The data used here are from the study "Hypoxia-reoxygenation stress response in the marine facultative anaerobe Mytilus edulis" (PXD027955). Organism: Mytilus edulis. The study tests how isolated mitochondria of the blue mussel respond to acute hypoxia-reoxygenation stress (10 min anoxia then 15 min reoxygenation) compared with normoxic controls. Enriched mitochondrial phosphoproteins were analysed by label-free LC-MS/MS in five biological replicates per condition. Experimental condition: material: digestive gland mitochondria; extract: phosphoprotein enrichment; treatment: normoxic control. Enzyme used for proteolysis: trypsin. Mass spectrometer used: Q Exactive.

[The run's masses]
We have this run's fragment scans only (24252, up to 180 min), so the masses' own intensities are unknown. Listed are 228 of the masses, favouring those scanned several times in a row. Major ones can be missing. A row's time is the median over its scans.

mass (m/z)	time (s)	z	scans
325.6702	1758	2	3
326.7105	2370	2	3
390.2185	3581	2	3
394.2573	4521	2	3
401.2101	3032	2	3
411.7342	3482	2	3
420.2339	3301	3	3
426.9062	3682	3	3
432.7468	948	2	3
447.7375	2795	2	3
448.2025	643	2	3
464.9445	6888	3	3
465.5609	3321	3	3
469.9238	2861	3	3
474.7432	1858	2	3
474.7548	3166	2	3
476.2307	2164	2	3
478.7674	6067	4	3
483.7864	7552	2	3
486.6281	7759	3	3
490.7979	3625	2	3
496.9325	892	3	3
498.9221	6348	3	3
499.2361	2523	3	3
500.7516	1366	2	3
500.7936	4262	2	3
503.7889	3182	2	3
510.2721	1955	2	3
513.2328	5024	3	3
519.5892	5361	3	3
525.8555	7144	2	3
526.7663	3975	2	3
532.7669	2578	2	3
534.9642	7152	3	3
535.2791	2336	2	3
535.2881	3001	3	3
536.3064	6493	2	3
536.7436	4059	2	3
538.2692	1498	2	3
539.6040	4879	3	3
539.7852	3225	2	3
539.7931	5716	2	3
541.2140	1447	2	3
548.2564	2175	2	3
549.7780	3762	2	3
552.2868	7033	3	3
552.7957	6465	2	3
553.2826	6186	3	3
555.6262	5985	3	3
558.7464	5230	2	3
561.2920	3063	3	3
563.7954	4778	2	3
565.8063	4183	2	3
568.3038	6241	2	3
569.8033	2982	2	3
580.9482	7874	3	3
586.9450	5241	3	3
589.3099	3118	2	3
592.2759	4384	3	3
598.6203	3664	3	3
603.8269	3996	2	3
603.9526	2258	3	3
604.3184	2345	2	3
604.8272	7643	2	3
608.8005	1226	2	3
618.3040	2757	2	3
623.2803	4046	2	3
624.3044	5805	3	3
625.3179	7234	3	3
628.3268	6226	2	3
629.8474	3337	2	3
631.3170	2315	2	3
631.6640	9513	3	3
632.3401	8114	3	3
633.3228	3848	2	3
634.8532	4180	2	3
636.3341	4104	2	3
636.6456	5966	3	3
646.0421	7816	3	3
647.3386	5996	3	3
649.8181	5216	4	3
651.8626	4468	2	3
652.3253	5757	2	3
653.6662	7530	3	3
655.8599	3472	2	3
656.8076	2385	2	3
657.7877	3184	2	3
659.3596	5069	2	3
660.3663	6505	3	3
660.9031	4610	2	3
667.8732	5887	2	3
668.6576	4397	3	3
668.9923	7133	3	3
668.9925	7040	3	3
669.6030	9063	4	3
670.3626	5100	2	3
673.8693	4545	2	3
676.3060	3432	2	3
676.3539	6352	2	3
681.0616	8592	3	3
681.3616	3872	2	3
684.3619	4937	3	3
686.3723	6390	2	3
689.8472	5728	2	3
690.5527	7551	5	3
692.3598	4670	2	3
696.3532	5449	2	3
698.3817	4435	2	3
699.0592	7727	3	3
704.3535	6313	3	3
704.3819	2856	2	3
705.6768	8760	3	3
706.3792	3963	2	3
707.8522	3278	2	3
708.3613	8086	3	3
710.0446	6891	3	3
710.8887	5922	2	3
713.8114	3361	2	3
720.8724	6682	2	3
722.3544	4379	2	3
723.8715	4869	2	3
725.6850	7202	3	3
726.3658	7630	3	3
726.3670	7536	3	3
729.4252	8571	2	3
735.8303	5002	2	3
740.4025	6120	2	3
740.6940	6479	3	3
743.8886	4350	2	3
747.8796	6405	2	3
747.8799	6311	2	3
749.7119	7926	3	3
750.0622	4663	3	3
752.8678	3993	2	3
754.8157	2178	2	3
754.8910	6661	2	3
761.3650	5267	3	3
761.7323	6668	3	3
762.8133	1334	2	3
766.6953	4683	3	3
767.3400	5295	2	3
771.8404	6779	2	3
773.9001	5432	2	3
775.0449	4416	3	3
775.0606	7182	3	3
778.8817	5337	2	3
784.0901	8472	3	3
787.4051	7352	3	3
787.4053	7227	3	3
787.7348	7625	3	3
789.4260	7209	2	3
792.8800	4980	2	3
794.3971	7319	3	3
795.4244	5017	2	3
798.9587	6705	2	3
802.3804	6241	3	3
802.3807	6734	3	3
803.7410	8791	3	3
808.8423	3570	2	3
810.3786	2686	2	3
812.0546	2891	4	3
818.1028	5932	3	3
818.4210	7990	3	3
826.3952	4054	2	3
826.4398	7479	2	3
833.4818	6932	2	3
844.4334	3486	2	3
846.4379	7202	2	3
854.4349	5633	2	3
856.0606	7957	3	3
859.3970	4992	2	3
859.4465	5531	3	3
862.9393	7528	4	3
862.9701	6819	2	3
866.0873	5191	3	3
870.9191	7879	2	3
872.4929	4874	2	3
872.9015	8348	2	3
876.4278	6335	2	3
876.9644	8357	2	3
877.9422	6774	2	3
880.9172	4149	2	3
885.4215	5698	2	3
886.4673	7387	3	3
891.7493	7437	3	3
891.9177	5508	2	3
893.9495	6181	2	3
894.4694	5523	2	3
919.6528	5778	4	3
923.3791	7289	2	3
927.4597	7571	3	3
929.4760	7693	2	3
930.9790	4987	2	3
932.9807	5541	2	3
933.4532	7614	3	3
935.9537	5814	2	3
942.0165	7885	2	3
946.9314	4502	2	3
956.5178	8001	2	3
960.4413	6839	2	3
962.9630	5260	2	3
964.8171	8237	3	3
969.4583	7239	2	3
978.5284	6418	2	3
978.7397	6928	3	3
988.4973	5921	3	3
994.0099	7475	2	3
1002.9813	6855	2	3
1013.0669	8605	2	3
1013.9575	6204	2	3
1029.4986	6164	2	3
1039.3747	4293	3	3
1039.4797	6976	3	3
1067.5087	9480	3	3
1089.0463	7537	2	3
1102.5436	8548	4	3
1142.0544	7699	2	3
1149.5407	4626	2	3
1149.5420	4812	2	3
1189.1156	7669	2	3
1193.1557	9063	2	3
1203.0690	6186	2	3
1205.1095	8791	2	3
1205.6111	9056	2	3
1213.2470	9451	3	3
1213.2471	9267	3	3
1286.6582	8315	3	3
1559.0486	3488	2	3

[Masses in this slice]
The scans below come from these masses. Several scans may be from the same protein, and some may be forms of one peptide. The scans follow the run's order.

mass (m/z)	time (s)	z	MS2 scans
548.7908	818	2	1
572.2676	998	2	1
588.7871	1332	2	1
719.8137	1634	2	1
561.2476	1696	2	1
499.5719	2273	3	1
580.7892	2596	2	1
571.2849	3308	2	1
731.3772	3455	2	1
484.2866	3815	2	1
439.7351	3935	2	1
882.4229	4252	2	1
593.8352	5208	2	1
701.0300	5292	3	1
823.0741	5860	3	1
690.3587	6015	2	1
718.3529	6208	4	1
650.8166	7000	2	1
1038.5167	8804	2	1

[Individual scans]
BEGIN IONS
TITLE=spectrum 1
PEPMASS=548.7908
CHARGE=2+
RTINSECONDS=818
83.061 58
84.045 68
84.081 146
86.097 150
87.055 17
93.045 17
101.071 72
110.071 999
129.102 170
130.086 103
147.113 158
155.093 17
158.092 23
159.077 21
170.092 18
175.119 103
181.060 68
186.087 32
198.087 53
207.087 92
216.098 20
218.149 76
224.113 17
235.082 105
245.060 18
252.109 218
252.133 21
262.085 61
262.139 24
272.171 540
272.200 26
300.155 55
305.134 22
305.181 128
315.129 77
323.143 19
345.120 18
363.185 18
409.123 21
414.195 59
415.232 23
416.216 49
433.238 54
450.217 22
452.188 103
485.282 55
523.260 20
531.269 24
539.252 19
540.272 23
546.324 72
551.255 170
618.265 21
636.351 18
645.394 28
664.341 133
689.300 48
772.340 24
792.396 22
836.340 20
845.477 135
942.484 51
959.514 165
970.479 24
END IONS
Ions assigned:
ion	m/z
y1 +K	147.11
y2 +A	218.15
y3 +S	305.18
y4 +Q	433.24
y5 +L	546.32
y6 +V	645.39
y8 +AE	845.48
y9 +N	959.51
b2 +HN	252.11
b3 +A	323.14
b4 +E	452.19
b5 +V	551.26
b6 +L	664.34
b7 +Q	792.40
y1-18	129.10
y1-17	130.09
y4-18	415.23
y4-17	416.22
y9-17	942.48
b2-17	235.08
b3-18	305.13
a2	224.11
a5	523.26
p-17^2	540.27
internal NA-28	158.09
internal SA	159.08
internal NA	186.09
internal QS-18	198.09
internal QS	216.10
internal AEV	300.16
internal NAE	315.13
internal NAEV	414.20
immonium E-18	84.05
immonium K-17	84.08
immonium L/I	86.10
immonium N	87.06
immonium Q	101.07
immonium H	110.07
Interpretation: HNAEVLQSAK
Conf.: 0.99
Likely interfering peptide: NM(+15.99)M(+15.99)AAC(+57.02)DPR (2+), giving y1 175.12, b2 262.09, y2 272.17, b3 409.12, y5 618.27, y6 689.30, y7 836.34

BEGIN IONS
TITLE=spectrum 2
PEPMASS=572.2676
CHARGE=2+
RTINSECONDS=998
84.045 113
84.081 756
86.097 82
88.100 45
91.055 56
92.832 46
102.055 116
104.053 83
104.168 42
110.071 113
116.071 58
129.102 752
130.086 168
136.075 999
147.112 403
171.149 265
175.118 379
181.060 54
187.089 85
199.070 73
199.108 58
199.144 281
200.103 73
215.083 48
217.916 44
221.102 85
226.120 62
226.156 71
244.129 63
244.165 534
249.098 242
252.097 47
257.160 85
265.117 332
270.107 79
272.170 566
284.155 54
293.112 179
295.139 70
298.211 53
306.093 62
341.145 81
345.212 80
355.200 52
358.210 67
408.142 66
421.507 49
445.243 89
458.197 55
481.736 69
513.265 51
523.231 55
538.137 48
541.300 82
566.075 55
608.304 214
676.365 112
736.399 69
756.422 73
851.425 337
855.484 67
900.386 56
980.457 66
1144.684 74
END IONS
Ions assigned:
ion	m/z
y1 +K	147.11
y2 +P	244.17
y3 +N	358.21
y4 +S	445.24
y5 +Y	608.30
y6 +K	736.40
y7 +D	851.43
y8 +E	980.46
b2 +YE	293.11
b3 +D	408.14
b7	900.39
y1-18	129.10
y1-17	130.09
y2-18	226.16
y8-18^2	481.74
b5-18^2	341.15
a2	265.12
immonium E-18	84.05
immonium K-17	84.08
immonium E	102.06
immonium Y	136.08
Interpretation: YEDKYSNPK
Conf.: 0.99

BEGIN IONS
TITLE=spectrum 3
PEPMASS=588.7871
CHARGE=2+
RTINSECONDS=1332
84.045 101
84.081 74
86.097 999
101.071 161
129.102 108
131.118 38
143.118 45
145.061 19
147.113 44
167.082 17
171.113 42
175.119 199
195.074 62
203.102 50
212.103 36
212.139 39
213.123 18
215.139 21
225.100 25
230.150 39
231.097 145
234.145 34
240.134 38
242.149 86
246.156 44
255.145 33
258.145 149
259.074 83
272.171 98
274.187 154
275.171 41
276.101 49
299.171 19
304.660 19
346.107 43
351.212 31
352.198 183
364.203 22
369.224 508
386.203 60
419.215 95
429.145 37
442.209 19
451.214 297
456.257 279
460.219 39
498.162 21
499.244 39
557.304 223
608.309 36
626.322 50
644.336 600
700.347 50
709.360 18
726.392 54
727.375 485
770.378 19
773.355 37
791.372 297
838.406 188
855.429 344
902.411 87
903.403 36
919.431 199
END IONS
Ions assigned:
ion	m/z
y1 +R	175.12
y2 +P	272.17
y3 +P	369.22
y4 +S	456.26
y5 +T	557.30
y6 +S	644.34
y7 +M(+15.99)	791.37
y8 +Q	919.43
y8^2	460.22
b2 +SG	145.06
b3 +I	258.15
b4 +Q	386.20
y2-17	255.15
y3-18	351.21
y3-17	352.20
y6-18	626.32
y7-64	727.38
y7-18	773.36
y8-64	855.43
y8-17	902.41
y8-18^2	451.21
b3-18	240.13
a3	230.15
internal GI-28	143.12
internal GI	171.11
internal IQ	242.15
internal QM(+15.99)	276.10
internal GIQ	299.17
immonium Q-17	84.05
immonium L/I	86.10
immonium Q	101.07
Interpretation: SGIQM(+15.99)STSPPR
Conf.: 0.99

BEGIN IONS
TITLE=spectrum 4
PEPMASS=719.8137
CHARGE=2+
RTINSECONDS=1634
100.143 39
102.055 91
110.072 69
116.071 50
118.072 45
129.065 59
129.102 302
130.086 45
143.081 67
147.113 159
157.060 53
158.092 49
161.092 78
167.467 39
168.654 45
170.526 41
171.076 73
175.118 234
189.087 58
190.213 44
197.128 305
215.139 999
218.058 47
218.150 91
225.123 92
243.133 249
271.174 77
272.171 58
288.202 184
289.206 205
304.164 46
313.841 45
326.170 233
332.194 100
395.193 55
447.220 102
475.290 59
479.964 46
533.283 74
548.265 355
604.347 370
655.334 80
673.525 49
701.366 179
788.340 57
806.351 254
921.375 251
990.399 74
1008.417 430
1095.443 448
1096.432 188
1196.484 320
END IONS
Ions assigned:
ion	m/z
y1 +K	147.11
y2 +A	218.15
y3 +N	332.19
y4 +D	447.22
y5 +T	548.27
y7 +EE	806.35
y8 +D	921.38
y9 +S	1008.42
y10 +S	1095.44
y11 +T	1196.48
b2 +EL	243.13
y1-18	129.10
y1-17	130.09
y7-18	788.34
y9-18	990.40
b2-18	225.12
b3-18	326.17
a1	102.06
a2	215.14
internal TS-28	161.09
internal TS-18	171.08
internal TS	189.09
Interpretation: ELTSSDEETDNAK
Conf.: 0.99

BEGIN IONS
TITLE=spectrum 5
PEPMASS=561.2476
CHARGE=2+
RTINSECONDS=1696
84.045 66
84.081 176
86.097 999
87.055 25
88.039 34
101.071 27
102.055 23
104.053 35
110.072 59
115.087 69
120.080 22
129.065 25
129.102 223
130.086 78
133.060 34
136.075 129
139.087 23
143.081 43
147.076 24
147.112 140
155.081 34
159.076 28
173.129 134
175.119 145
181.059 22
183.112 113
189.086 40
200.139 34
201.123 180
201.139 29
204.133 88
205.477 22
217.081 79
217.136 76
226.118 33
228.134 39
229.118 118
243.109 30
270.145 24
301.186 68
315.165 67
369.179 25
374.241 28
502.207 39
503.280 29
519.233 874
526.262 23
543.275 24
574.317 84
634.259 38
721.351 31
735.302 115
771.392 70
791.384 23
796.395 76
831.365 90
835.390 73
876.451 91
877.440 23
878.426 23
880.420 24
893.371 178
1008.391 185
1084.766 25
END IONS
Ions assigned:
ion	m/z
y1 +R	175.12
y4 +PC(+57.02)S	519.23
y5 +D	634.26
y6 +T	735.30
y8 +GT	893.37
y9 +D	1008.39
b2 +ID	229.12
y4-17	502.21
b4-18	369.18
a2	201.12
internal GT	159.08
internal TD-28	189.09
internal TD	217.08
immonium L/I	86.10
immonium D	88.04
Interpretation: IDGTTDPC(+57.02)SR
Conf.: 0.99

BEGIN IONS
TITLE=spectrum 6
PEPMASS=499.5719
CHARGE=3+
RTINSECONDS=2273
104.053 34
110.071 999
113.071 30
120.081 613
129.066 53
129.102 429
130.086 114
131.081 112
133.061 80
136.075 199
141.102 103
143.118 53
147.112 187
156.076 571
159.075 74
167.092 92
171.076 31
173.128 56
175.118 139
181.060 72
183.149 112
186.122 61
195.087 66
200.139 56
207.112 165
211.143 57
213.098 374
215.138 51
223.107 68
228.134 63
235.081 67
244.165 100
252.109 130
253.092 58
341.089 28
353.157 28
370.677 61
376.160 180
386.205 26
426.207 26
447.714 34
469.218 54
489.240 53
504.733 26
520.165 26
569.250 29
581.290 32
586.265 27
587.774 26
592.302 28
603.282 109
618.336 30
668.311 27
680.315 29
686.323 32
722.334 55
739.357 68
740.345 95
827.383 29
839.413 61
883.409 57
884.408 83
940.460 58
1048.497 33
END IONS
Ions assigned:
ion	m/z
y1 +H	156.08
y2 +G	213.10
y3 +Y	376.16
y4 +L	489.24
y5 +N	603.28
y6 +H	740.35
y6^2	370.68
y7 +V	839.41
y8 +T	940.46
b2 +AS	159.08
b8^2	447.71
b9^2 +N	504.73
y2-18	195.09
y5-17	586.27
y10-17^2	587.77
b7-18	739.36
a2	131.08
internal NL-28	200.14
internal NL	228.13
internal NH	252.11
internal NHT	353.16
immonium H	110.07
immonium F	120.08
immonium Y	136.08
Interpretation: ASFNHTVHNLYGH
Conf.: 0.99

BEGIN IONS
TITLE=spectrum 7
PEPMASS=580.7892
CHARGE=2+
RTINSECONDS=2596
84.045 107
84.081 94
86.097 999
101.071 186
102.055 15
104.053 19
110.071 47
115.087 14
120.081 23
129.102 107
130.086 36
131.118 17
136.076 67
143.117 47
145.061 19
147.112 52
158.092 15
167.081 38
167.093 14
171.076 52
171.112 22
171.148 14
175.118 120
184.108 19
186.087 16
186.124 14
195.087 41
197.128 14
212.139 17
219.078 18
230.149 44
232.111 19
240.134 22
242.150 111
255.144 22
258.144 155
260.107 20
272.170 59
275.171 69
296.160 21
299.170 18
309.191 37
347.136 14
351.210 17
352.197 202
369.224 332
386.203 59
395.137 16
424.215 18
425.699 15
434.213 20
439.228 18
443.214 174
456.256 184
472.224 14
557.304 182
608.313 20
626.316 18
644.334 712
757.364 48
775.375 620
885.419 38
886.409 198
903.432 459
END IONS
Compared with scan 3, the neutral mass is about 16.00 Da lighter. The peaks in common include scan 3's b3, b4, y1, y2, y3, y4, y5 and y6. Moved by the same mass: scan 3's y7 to 775.38, y8 to 903.43.
Ions assigned:
ion	m/z
y1 +R	175.12
y2 +P	272.17
y3 +P	369.22
y4 +S	456.26
y5 +T	557.30
y6 +S	644.33
y7 +M	775.38
y8 +Q	903.43
b2 +SG	145.06
b3 +I	258.14
b4 +Q	386.20
y1-17	158.09
y2-17	255.14
y3-18	351.21
y3-17	352.20
y4-17	439.23
y7-18	757.36
y8-18	885.42
y8-17	886.41
y8-18^2	443.21
b3-18	240.13
a3	230.15
internal GI-28	143.12
internal GI	171.11
internal MS	219.08
internal QM-28	232.11
internal IQ	242.15
internal QM	260.11
internal GIQ	299.17
internal QMS	347.14
immonium Q-17	84.05
immonium L/I	86.10
immonium Q	101.07
immonium M	104.05
Interpretation: SGIQMSTSPPR
Conf.: 0.99

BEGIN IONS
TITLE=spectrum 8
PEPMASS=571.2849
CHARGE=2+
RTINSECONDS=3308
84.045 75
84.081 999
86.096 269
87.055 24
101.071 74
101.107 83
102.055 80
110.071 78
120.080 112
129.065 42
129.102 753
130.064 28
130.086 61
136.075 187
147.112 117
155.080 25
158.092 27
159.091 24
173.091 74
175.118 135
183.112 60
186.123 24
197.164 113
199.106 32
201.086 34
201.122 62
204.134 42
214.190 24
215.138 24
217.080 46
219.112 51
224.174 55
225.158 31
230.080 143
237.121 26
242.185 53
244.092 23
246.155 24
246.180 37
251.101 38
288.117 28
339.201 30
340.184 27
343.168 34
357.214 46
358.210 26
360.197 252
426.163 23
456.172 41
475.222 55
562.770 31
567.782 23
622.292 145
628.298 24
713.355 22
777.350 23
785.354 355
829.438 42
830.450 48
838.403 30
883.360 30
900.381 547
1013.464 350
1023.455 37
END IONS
Ions assigned:
ion	m/z
y1 +R	175.12
y2 +A	246.16
y3 +N	360.20
y4 +D	475.22
y5 +F	622.29
y6 +Y	785.35
y7 +D	900.38
y8 +L	1013.46
b2 +KL	242.19
b3 +D	357.21
y1-17	158.09
y3-17	343.17
y7-17	883.36
b2-18	224.17
b2-17	225.16
b3-18	339.20
b3-17	340.18
a1	101.11
a2	214.19
p-17^2	562.77
internal DYF	426.16
immonium K-17	84.08
immonium L/I	86.10
immonium N	87.06
immonium F	120.08
immonium Y	136.08
Interpretation: KLDYFDNAR
Conf.: 0.99

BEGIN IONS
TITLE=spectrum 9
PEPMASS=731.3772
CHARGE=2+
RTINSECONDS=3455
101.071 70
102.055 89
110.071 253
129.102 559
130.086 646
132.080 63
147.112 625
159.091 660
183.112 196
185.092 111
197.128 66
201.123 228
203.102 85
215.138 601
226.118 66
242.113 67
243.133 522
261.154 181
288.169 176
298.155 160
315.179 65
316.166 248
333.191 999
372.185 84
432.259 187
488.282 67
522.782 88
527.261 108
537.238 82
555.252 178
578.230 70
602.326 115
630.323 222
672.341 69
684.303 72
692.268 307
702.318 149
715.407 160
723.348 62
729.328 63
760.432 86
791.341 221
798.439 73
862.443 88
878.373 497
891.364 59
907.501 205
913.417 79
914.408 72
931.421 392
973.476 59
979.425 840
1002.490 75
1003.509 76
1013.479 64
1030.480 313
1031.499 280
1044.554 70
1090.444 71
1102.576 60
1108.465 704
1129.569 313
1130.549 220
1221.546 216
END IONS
Ions assigned:
ion	m/z
y1 +K	147.11
y2 +W	333.19
y3 +V	432.26
y6 +TQV	760.43
y7 +F	907.50
y8 +H	1044.55
y8^2	522.78
y11^2 +GTG	630.32
b2 +TT	203.10
b6	555.25
b7 +F	702.32
b9 +TQ	931.42
b11 +VV	1129.57
y1-18	129.10
y1-17	130.09
y2-18	315.18
y2-17	316.17
y12-17^2	672.34
b2-18	185.09
b3-18	242.11
b6-18	537.24
b7-18	684.30
b9-18	913.42
immonium Q	101.07
immonium H	110.07
immonium W	159.09
Interpretation: TTGTGHFTQVVWK
Conf.: 0.99

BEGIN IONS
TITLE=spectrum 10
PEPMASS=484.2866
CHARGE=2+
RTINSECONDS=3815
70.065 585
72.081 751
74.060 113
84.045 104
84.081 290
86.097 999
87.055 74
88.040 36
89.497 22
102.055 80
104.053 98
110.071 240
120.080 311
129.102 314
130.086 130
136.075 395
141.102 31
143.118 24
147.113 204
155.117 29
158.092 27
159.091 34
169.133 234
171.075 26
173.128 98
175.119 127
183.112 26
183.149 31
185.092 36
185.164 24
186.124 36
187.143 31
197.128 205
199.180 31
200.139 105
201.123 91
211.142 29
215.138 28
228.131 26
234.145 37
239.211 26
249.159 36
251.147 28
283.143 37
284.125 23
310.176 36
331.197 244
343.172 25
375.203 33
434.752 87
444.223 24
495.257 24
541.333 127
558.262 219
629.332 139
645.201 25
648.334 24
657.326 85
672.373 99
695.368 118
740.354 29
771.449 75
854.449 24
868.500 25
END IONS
Ions assigned:
ion	m/z
y1 +K	147.11
y2 +S	234.15
y3 +P	331.20
y5 +PL	541.33
y6 +M	672.37
y7 +V	771.45
y8 +P	868.50
y8^2	434.75
b2 +VP	197.13
y1-18	129.10
y1-17	130.09
a2	169.13
internal PL-28	183.15
internal PS	185.09
internal PL	211.14
immonium P	70.07
immonium V	72.08
immonium K-17	84.08
immonium L/I	86.10
immonium M	104.05
Interpretation: VPVMPLPSK
Conf.: 0.99

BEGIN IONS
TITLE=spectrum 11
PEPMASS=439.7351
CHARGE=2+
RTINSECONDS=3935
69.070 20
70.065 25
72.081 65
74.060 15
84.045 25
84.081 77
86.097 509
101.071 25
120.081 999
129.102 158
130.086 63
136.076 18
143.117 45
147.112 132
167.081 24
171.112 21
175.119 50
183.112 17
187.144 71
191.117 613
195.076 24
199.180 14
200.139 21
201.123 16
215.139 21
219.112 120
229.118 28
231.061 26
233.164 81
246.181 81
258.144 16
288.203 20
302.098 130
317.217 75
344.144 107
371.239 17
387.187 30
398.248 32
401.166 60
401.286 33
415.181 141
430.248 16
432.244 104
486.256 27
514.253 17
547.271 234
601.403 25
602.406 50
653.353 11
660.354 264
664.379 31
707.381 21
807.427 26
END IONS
Ions assigned:
ion	m/z
y1 +K	147.11
y2 +V	246.18
y3 +A	317.22
y4 +D	432.24
y5 +D	547.27
y6 +I	660.35
y7 +F	807.43
b2 +AF	219.11
y1-18	129.10
y1-17	130.09
a2	191.12
internal AV-28	143.12
internal AV	171.11
internal ID-28	201.12
internal ID	229.12
internal DD	231.06
internal DDA	302.10
internal IDD	344.14
internal DDAV	401.17
internal IDDA	415.18
immonium V	72.08
immonium K-17	84.08
immonium L/I	86.10
immonium F	120.08
Interpretation: AFIDDAVK
Conf.: 0.99

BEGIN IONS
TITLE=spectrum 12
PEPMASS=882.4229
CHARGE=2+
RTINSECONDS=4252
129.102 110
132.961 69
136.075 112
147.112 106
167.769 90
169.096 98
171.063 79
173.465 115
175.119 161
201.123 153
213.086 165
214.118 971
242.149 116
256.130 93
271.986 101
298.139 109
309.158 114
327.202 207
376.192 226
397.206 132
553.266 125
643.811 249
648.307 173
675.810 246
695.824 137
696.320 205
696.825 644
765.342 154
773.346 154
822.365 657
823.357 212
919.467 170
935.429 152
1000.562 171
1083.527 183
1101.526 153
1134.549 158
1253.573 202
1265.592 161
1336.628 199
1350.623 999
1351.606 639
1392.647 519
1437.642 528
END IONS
Ions assigned:
ion	m/z
y1 +K	147.11
y4 +QYD	553.27
y6 +PD	765.34
y7 +G	822.37
y8 +L	935.43
y12	1253.57
y13 +P	1350.62
y13^2	675.81
y14 +S	1437.64
b2 +VN	214.12
b3 +I	327.20
y1-18	129.10
b4-17	397.21
internal IS	201.12
internal PD	213.09
immonium Y	136.08
Interpretation: VNISPSSSGLGPDQYDK
Conf.: 0.99

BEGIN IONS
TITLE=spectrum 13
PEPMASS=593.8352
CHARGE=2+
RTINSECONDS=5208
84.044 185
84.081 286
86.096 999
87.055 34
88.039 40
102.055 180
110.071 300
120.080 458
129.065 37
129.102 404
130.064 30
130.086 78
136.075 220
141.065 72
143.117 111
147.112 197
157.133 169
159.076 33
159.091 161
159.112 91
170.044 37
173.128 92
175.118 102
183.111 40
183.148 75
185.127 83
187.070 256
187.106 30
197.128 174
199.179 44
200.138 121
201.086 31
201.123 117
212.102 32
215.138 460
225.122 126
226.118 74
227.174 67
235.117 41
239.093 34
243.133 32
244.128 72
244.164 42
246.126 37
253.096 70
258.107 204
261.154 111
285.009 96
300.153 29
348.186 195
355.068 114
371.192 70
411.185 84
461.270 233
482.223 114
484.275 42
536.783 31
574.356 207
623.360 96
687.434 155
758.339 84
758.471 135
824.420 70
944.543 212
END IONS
Ions assigned:
ion	m/z
y1 +K	147.11
y2 +N	261.15
y3 +S	348.19
y4 +L	461.27
y5 +I	574.36
y6 +L	687.43
y7 +A	758.47
y9 +GE	944.54
b2 +EL	243.13
b3 +G	300.15
y1-18	129.10
y1-17	130.09
y2-17	244.13
b2-18	225.12
b4-18	411.19
b5-18	482.22
a1	102.06
a2	215.14
internal AL-28	157.13
internal GE-28	159.08
internal LS-28	173.13
internal LS-18	183.11
internal AL	185.13
internal GE	187.07
internal LI-28	199.18
internal EA	201.09
internal LS	201.12
internal LI	227.17
internal GEA	258.11
internal LGEA	371.19
immonium E-18	84.04
immonium K-17	84.08
immonium L/I	86.10
immonium N	87.06
Interpretation: ELGEALILSNK
Conf.: 0.99

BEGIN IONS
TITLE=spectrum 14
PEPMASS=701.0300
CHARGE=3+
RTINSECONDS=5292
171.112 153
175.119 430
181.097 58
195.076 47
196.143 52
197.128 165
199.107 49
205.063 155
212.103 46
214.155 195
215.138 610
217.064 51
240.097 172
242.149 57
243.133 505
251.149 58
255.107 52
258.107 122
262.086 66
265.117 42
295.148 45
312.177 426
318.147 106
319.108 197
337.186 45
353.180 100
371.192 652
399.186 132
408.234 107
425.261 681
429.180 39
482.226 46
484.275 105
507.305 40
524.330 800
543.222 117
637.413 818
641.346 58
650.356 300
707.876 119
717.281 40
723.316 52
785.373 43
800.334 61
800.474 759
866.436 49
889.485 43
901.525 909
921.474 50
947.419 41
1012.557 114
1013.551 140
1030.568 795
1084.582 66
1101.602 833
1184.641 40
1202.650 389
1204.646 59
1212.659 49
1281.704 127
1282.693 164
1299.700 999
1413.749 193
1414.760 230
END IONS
Ions assigned:
ion	m/z
y1 +R	175.12
y2 +H	312.18
y3 +L	425.26
y4 +V	524.33
y5 +L	637.41
y6 +Y	800.47
y7 +T	901.53
y8 +E	1030.57
y9 +A	1101.60
y10 +T	1202.65
y11 +P	1299.70
y11^2	650.36
y12 +N	1413.75
b2 +LE	243.13
b3 +Q	371.19
b4 +I	484.28
y2-17	295.15
y3-17	408.23
y4-17	507.31
y8-18	1012.56
y9-17	1084.58
y10-18	1184.64
y11-18	1281.70
y11-18^2	641.35
b3-18	353.18
a2	215.14
internal IG	171.11
internal PT-18	181.10
internal PT	199.11
internal GM(+15.99)	205.06
internal NP	212.10
internal QI-28	214.16
internal EQ-18	240.10
internal QI	242.15
internal LH	251.15
internal EQ	258.11
internal M(+15.99)N	262.09
internal TY	265.12
internal IGM(+15.99)	318.15
internal GM(+15.99)N	319.11
internal PTAE	399.19
y12 iso1	1414.76
Interpretation: LEQIGM(+15.99)NPTAETYLVLHR
Conf.: 0.99

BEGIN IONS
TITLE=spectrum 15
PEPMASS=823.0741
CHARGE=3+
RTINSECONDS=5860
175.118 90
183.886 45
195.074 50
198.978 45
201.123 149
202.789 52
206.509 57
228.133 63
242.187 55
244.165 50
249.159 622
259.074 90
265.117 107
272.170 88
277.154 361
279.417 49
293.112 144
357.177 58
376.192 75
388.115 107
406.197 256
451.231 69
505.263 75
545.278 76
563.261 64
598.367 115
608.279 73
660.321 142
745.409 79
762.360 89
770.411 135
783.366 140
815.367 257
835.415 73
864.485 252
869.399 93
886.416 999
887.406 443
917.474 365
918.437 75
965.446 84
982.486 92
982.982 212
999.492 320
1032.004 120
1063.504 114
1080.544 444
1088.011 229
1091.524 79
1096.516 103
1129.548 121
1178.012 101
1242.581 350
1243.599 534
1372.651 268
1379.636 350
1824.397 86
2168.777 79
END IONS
Ions assigned:
ion	m/z
y1 +R	175.12
y3 +NS	376.19
y5 +FH	660.32
y7 +PE	886.42
y8 +L	999.49
y10 +NE	1242.58
y11 +H	1379.64
b2 +IY	277.15
b3 +E	406.20
b4 +V	505.26
a2	249.16
internal NEL	357.18
Interpretation: IYEVLNNELHNELPEFHNSR
Conf.: 0.99

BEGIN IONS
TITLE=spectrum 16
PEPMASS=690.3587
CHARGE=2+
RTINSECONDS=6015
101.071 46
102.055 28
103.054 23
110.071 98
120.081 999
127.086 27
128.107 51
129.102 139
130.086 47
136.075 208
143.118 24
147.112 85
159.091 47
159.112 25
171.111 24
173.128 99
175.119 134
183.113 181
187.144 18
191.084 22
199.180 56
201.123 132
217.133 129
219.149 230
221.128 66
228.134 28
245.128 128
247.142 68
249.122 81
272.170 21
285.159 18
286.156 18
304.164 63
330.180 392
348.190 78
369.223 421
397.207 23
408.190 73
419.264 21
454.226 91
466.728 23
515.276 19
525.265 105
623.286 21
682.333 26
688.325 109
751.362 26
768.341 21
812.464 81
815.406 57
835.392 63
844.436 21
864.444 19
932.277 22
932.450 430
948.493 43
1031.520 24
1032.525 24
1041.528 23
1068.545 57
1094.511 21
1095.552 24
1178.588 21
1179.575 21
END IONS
Ions assigned: none
Interpretation: no confident match

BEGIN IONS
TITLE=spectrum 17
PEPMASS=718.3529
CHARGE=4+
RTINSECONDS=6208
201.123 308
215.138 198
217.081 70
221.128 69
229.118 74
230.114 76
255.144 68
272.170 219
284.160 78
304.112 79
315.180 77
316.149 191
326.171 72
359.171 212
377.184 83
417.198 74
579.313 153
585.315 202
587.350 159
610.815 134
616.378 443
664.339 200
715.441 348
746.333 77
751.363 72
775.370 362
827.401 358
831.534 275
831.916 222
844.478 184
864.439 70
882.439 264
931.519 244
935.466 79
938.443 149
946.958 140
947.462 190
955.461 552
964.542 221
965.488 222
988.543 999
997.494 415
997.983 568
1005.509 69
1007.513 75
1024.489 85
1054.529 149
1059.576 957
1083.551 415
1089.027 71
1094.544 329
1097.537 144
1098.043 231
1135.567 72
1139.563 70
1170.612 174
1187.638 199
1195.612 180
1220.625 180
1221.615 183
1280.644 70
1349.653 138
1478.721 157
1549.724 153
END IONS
Ions assigned:
ion	m/z
y2 +PR	272.17
y5 +TYQ	664.34
y6 +Y	827.40
y7 +Q	955.46
y8 +K	1083.55
y9 +H	1220.63
y9^2	610.82
y10 +E	1349.65
y12 +AE	1549.72
y12^2	775.37
y13^2 +L	831.92
y14^2 +T	882.44
y15^2 +E	946.96
y16^2 +T	997.49
y18^2 +SI	1097.54
b2 +LS	201.12
b3 +D	316.15
b4 +T	417.20
y2-17	255.14
y7-17	938.44
y18-17^2	1089.03
b7-18	746.33
internal SDT	304.11
y15^2 iso1	947.46
y18^2 iso1	1098.04
Interpretation: LSDTLM(+15.99)SITETLAEEHKQYTYQPR
Conf.: 0.99

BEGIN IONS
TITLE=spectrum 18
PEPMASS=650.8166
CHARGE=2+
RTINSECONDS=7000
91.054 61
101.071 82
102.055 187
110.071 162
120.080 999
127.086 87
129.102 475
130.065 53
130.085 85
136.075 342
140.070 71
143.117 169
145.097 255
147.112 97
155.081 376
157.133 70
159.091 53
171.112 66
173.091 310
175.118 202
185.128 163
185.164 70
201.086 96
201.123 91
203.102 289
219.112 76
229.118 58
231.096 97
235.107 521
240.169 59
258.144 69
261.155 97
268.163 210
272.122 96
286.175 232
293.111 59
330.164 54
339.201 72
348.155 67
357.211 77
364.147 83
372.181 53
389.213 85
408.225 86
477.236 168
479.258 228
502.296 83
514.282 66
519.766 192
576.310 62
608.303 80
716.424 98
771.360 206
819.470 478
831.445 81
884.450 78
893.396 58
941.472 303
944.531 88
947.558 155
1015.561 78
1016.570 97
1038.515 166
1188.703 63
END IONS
Ions assigned:
ion	m/z
y1 +K	147.11
y2 +N	261.16
y3 +F	408.23
y4 +A	479.26
y5 +E	608.30
y6 +Y	771.36
y7 +I	884.45
y8 +G	941.47
y9 +P	1038.52
y9^2	519.77
b8	893.40
y1-18	129.10
y1-17	130.09
a2	235.11
internal PGI	268.16
internal EAF	348.16
internal YEA	364.15
internal IYEA	477.24
immonium E	102.06
immonium F	120.08
immonium Y	136.08
Interpretation: DFPGIYEAFNK
Conf.: 0.99
Likely interfering peptide: TAIAIDTIINQK (2+), giving b2 173.09, b3 286.18, b4 357.21, y3 389.21, y4 502.30, y6 716.42

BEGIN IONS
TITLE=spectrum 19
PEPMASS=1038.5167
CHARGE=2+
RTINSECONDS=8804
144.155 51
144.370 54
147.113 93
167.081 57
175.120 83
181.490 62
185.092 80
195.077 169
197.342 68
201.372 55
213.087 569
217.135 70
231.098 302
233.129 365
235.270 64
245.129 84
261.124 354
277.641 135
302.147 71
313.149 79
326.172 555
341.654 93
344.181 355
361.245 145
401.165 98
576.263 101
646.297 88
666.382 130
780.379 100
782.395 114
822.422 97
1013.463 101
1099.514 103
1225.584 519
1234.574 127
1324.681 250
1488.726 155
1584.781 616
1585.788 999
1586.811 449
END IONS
Ions assigned:
ion	m/z
y1 +K	147.11
y3 +LT	361.25
y6 +EEY	782.40
y13	1584.78
b2 +ET	231.10
b3 +L	344.18
b2-18	213.09
b3-18	326.17
internal FP-28	217.14
internal PY-28	233.13
internal FP	245.13
internal PY	261.12
internal PYVSE	576.26
y13 iso1	1585.79
Interpretation: ETLFPYVSENIEEYLTK with an M+1 precursor
Conf.: 0.99

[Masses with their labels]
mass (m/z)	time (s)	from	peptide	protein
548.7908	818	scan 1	HNAEVLQSAK	AMPH (A0A8S3R7Y7)
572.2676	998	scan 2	YEDKYSNPK	VPS13A_C (A0A8S3ST88)
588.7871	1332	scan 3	SGIQM(+15.99)STSPPR	NDRG1 (A0A8S3R4N5)
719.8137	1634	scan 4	ELTSSDEETDNAK	Disco-interacting protein 2 homolog B,Disco-interacting protein 2 homolog C,Disco-interacting protein 2 homolog A,Disco-interacting protein 2,Disco-interacting protein 2 homolog B-A (A0A8S3RZ38)
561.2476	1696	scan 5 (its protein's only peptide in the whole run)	IDGTTDPC(+57.02)SR	Nodal modulator 3,Nodal modulator 1,Nodal modulator 2 (A0A8S3RPJ4) (rests on one peptide)
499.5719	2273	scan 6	ASFNHTVHNLYGH	NDRG1 (A0A8S3R4N5)
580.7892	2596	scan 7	SGIQMSTSPPR	NDRG1 (A0A8S3R4N5)
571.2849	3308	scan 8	KLDYFDNAR	AMPH (A0A8S3R7Y7)
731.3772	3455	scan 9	TTGTGHFTQVVWK	Golgi-associated plant pathogenesis-related protein 1 (A0A8S3U2W1)
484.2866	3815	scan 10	VPVMPLPSK	Disco-interacting protein 2 homolog B,Disco-interacting protein 2 homolog C,Disco-interacting protein 2 homolog A,Disco-interacting protein 2,Disco-interacting protein 2 homolog B-A (A0A8S3RZ38)
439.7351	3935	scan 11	AFIDDAVK	Golgi-associated plant pathogenesis-related protein 1 (A0A8S3U2W1)
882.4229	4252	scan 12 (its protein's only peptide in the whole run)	VNISPSSSGLGPDQYDK	Mitogen-activated protein kinase kinase kinase kinase (A0A8S3TZE4) (rests on one peptide)
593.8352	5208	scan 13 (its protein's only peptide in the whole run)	ELGEALILSNK	Uncharacterized protein (A0A8S3QT20) (rests on one peptide)
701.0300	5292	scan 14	LEQIGM(+15.99)NPTAETYLVLHR	NDRG1 (A0A8S3R4N5)
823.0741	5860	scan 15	IYEVLNNELHNELPEFHNSR	AMPH (A0A8S3R7Y7)
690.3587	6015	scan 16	unknown	-
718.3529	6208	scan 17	LSDTLM(+15.99)SITETLAEEHKQYTYQPR	AMPH (A0A8S3R7Y7)
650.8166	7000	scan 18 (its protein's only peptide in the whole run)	DFPGIYEAFNK	COPS8 (A0A8S3UR33) (rests on one peptide)
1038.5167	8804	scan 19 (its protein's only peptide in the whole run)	ETLFPYVSENIEEYLTK with an M+1 precursor	Enolase-phosphatase E1 (A0A8S3UGB7) (rests on one peptide)

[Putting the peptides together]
- Scans 1, 8, 15 and 17: 4 peptides of AMPH (MEDL_17398, A0A8S3R7Y7). These scans cover residues 70-88, 108-127 and 152-175 of its 539 residues.
- Scans 3, 6, 7 and 14: 3 peptides of NDRG1 (MEDL_17547, A0A8S3R4N5). These scans cover residues 162-179, 244-256 and 353-363 of its 366 residues.
- Scans 4 and 10: 2 peptides of Disco-interacting protein 2 homolog B,Disco-interacting protein 2 homolog C,Disco-interacting protein 2 homolog A,Disco-interacting protein 2,Disco-interacting protein 2 homolog B-A (MEDL_26089, A0A8S3RZ38). These scans cover residues 103-111 and 870-882 of its 1490 residues.
- Scans 9 and 11: 2 peptides of Golgi-associated plant pathogenesis-related protein 1 (MEDL_50314, A0A8S3U2W1). These scans cover residues 327-334 and 422-434 of its 476 residues.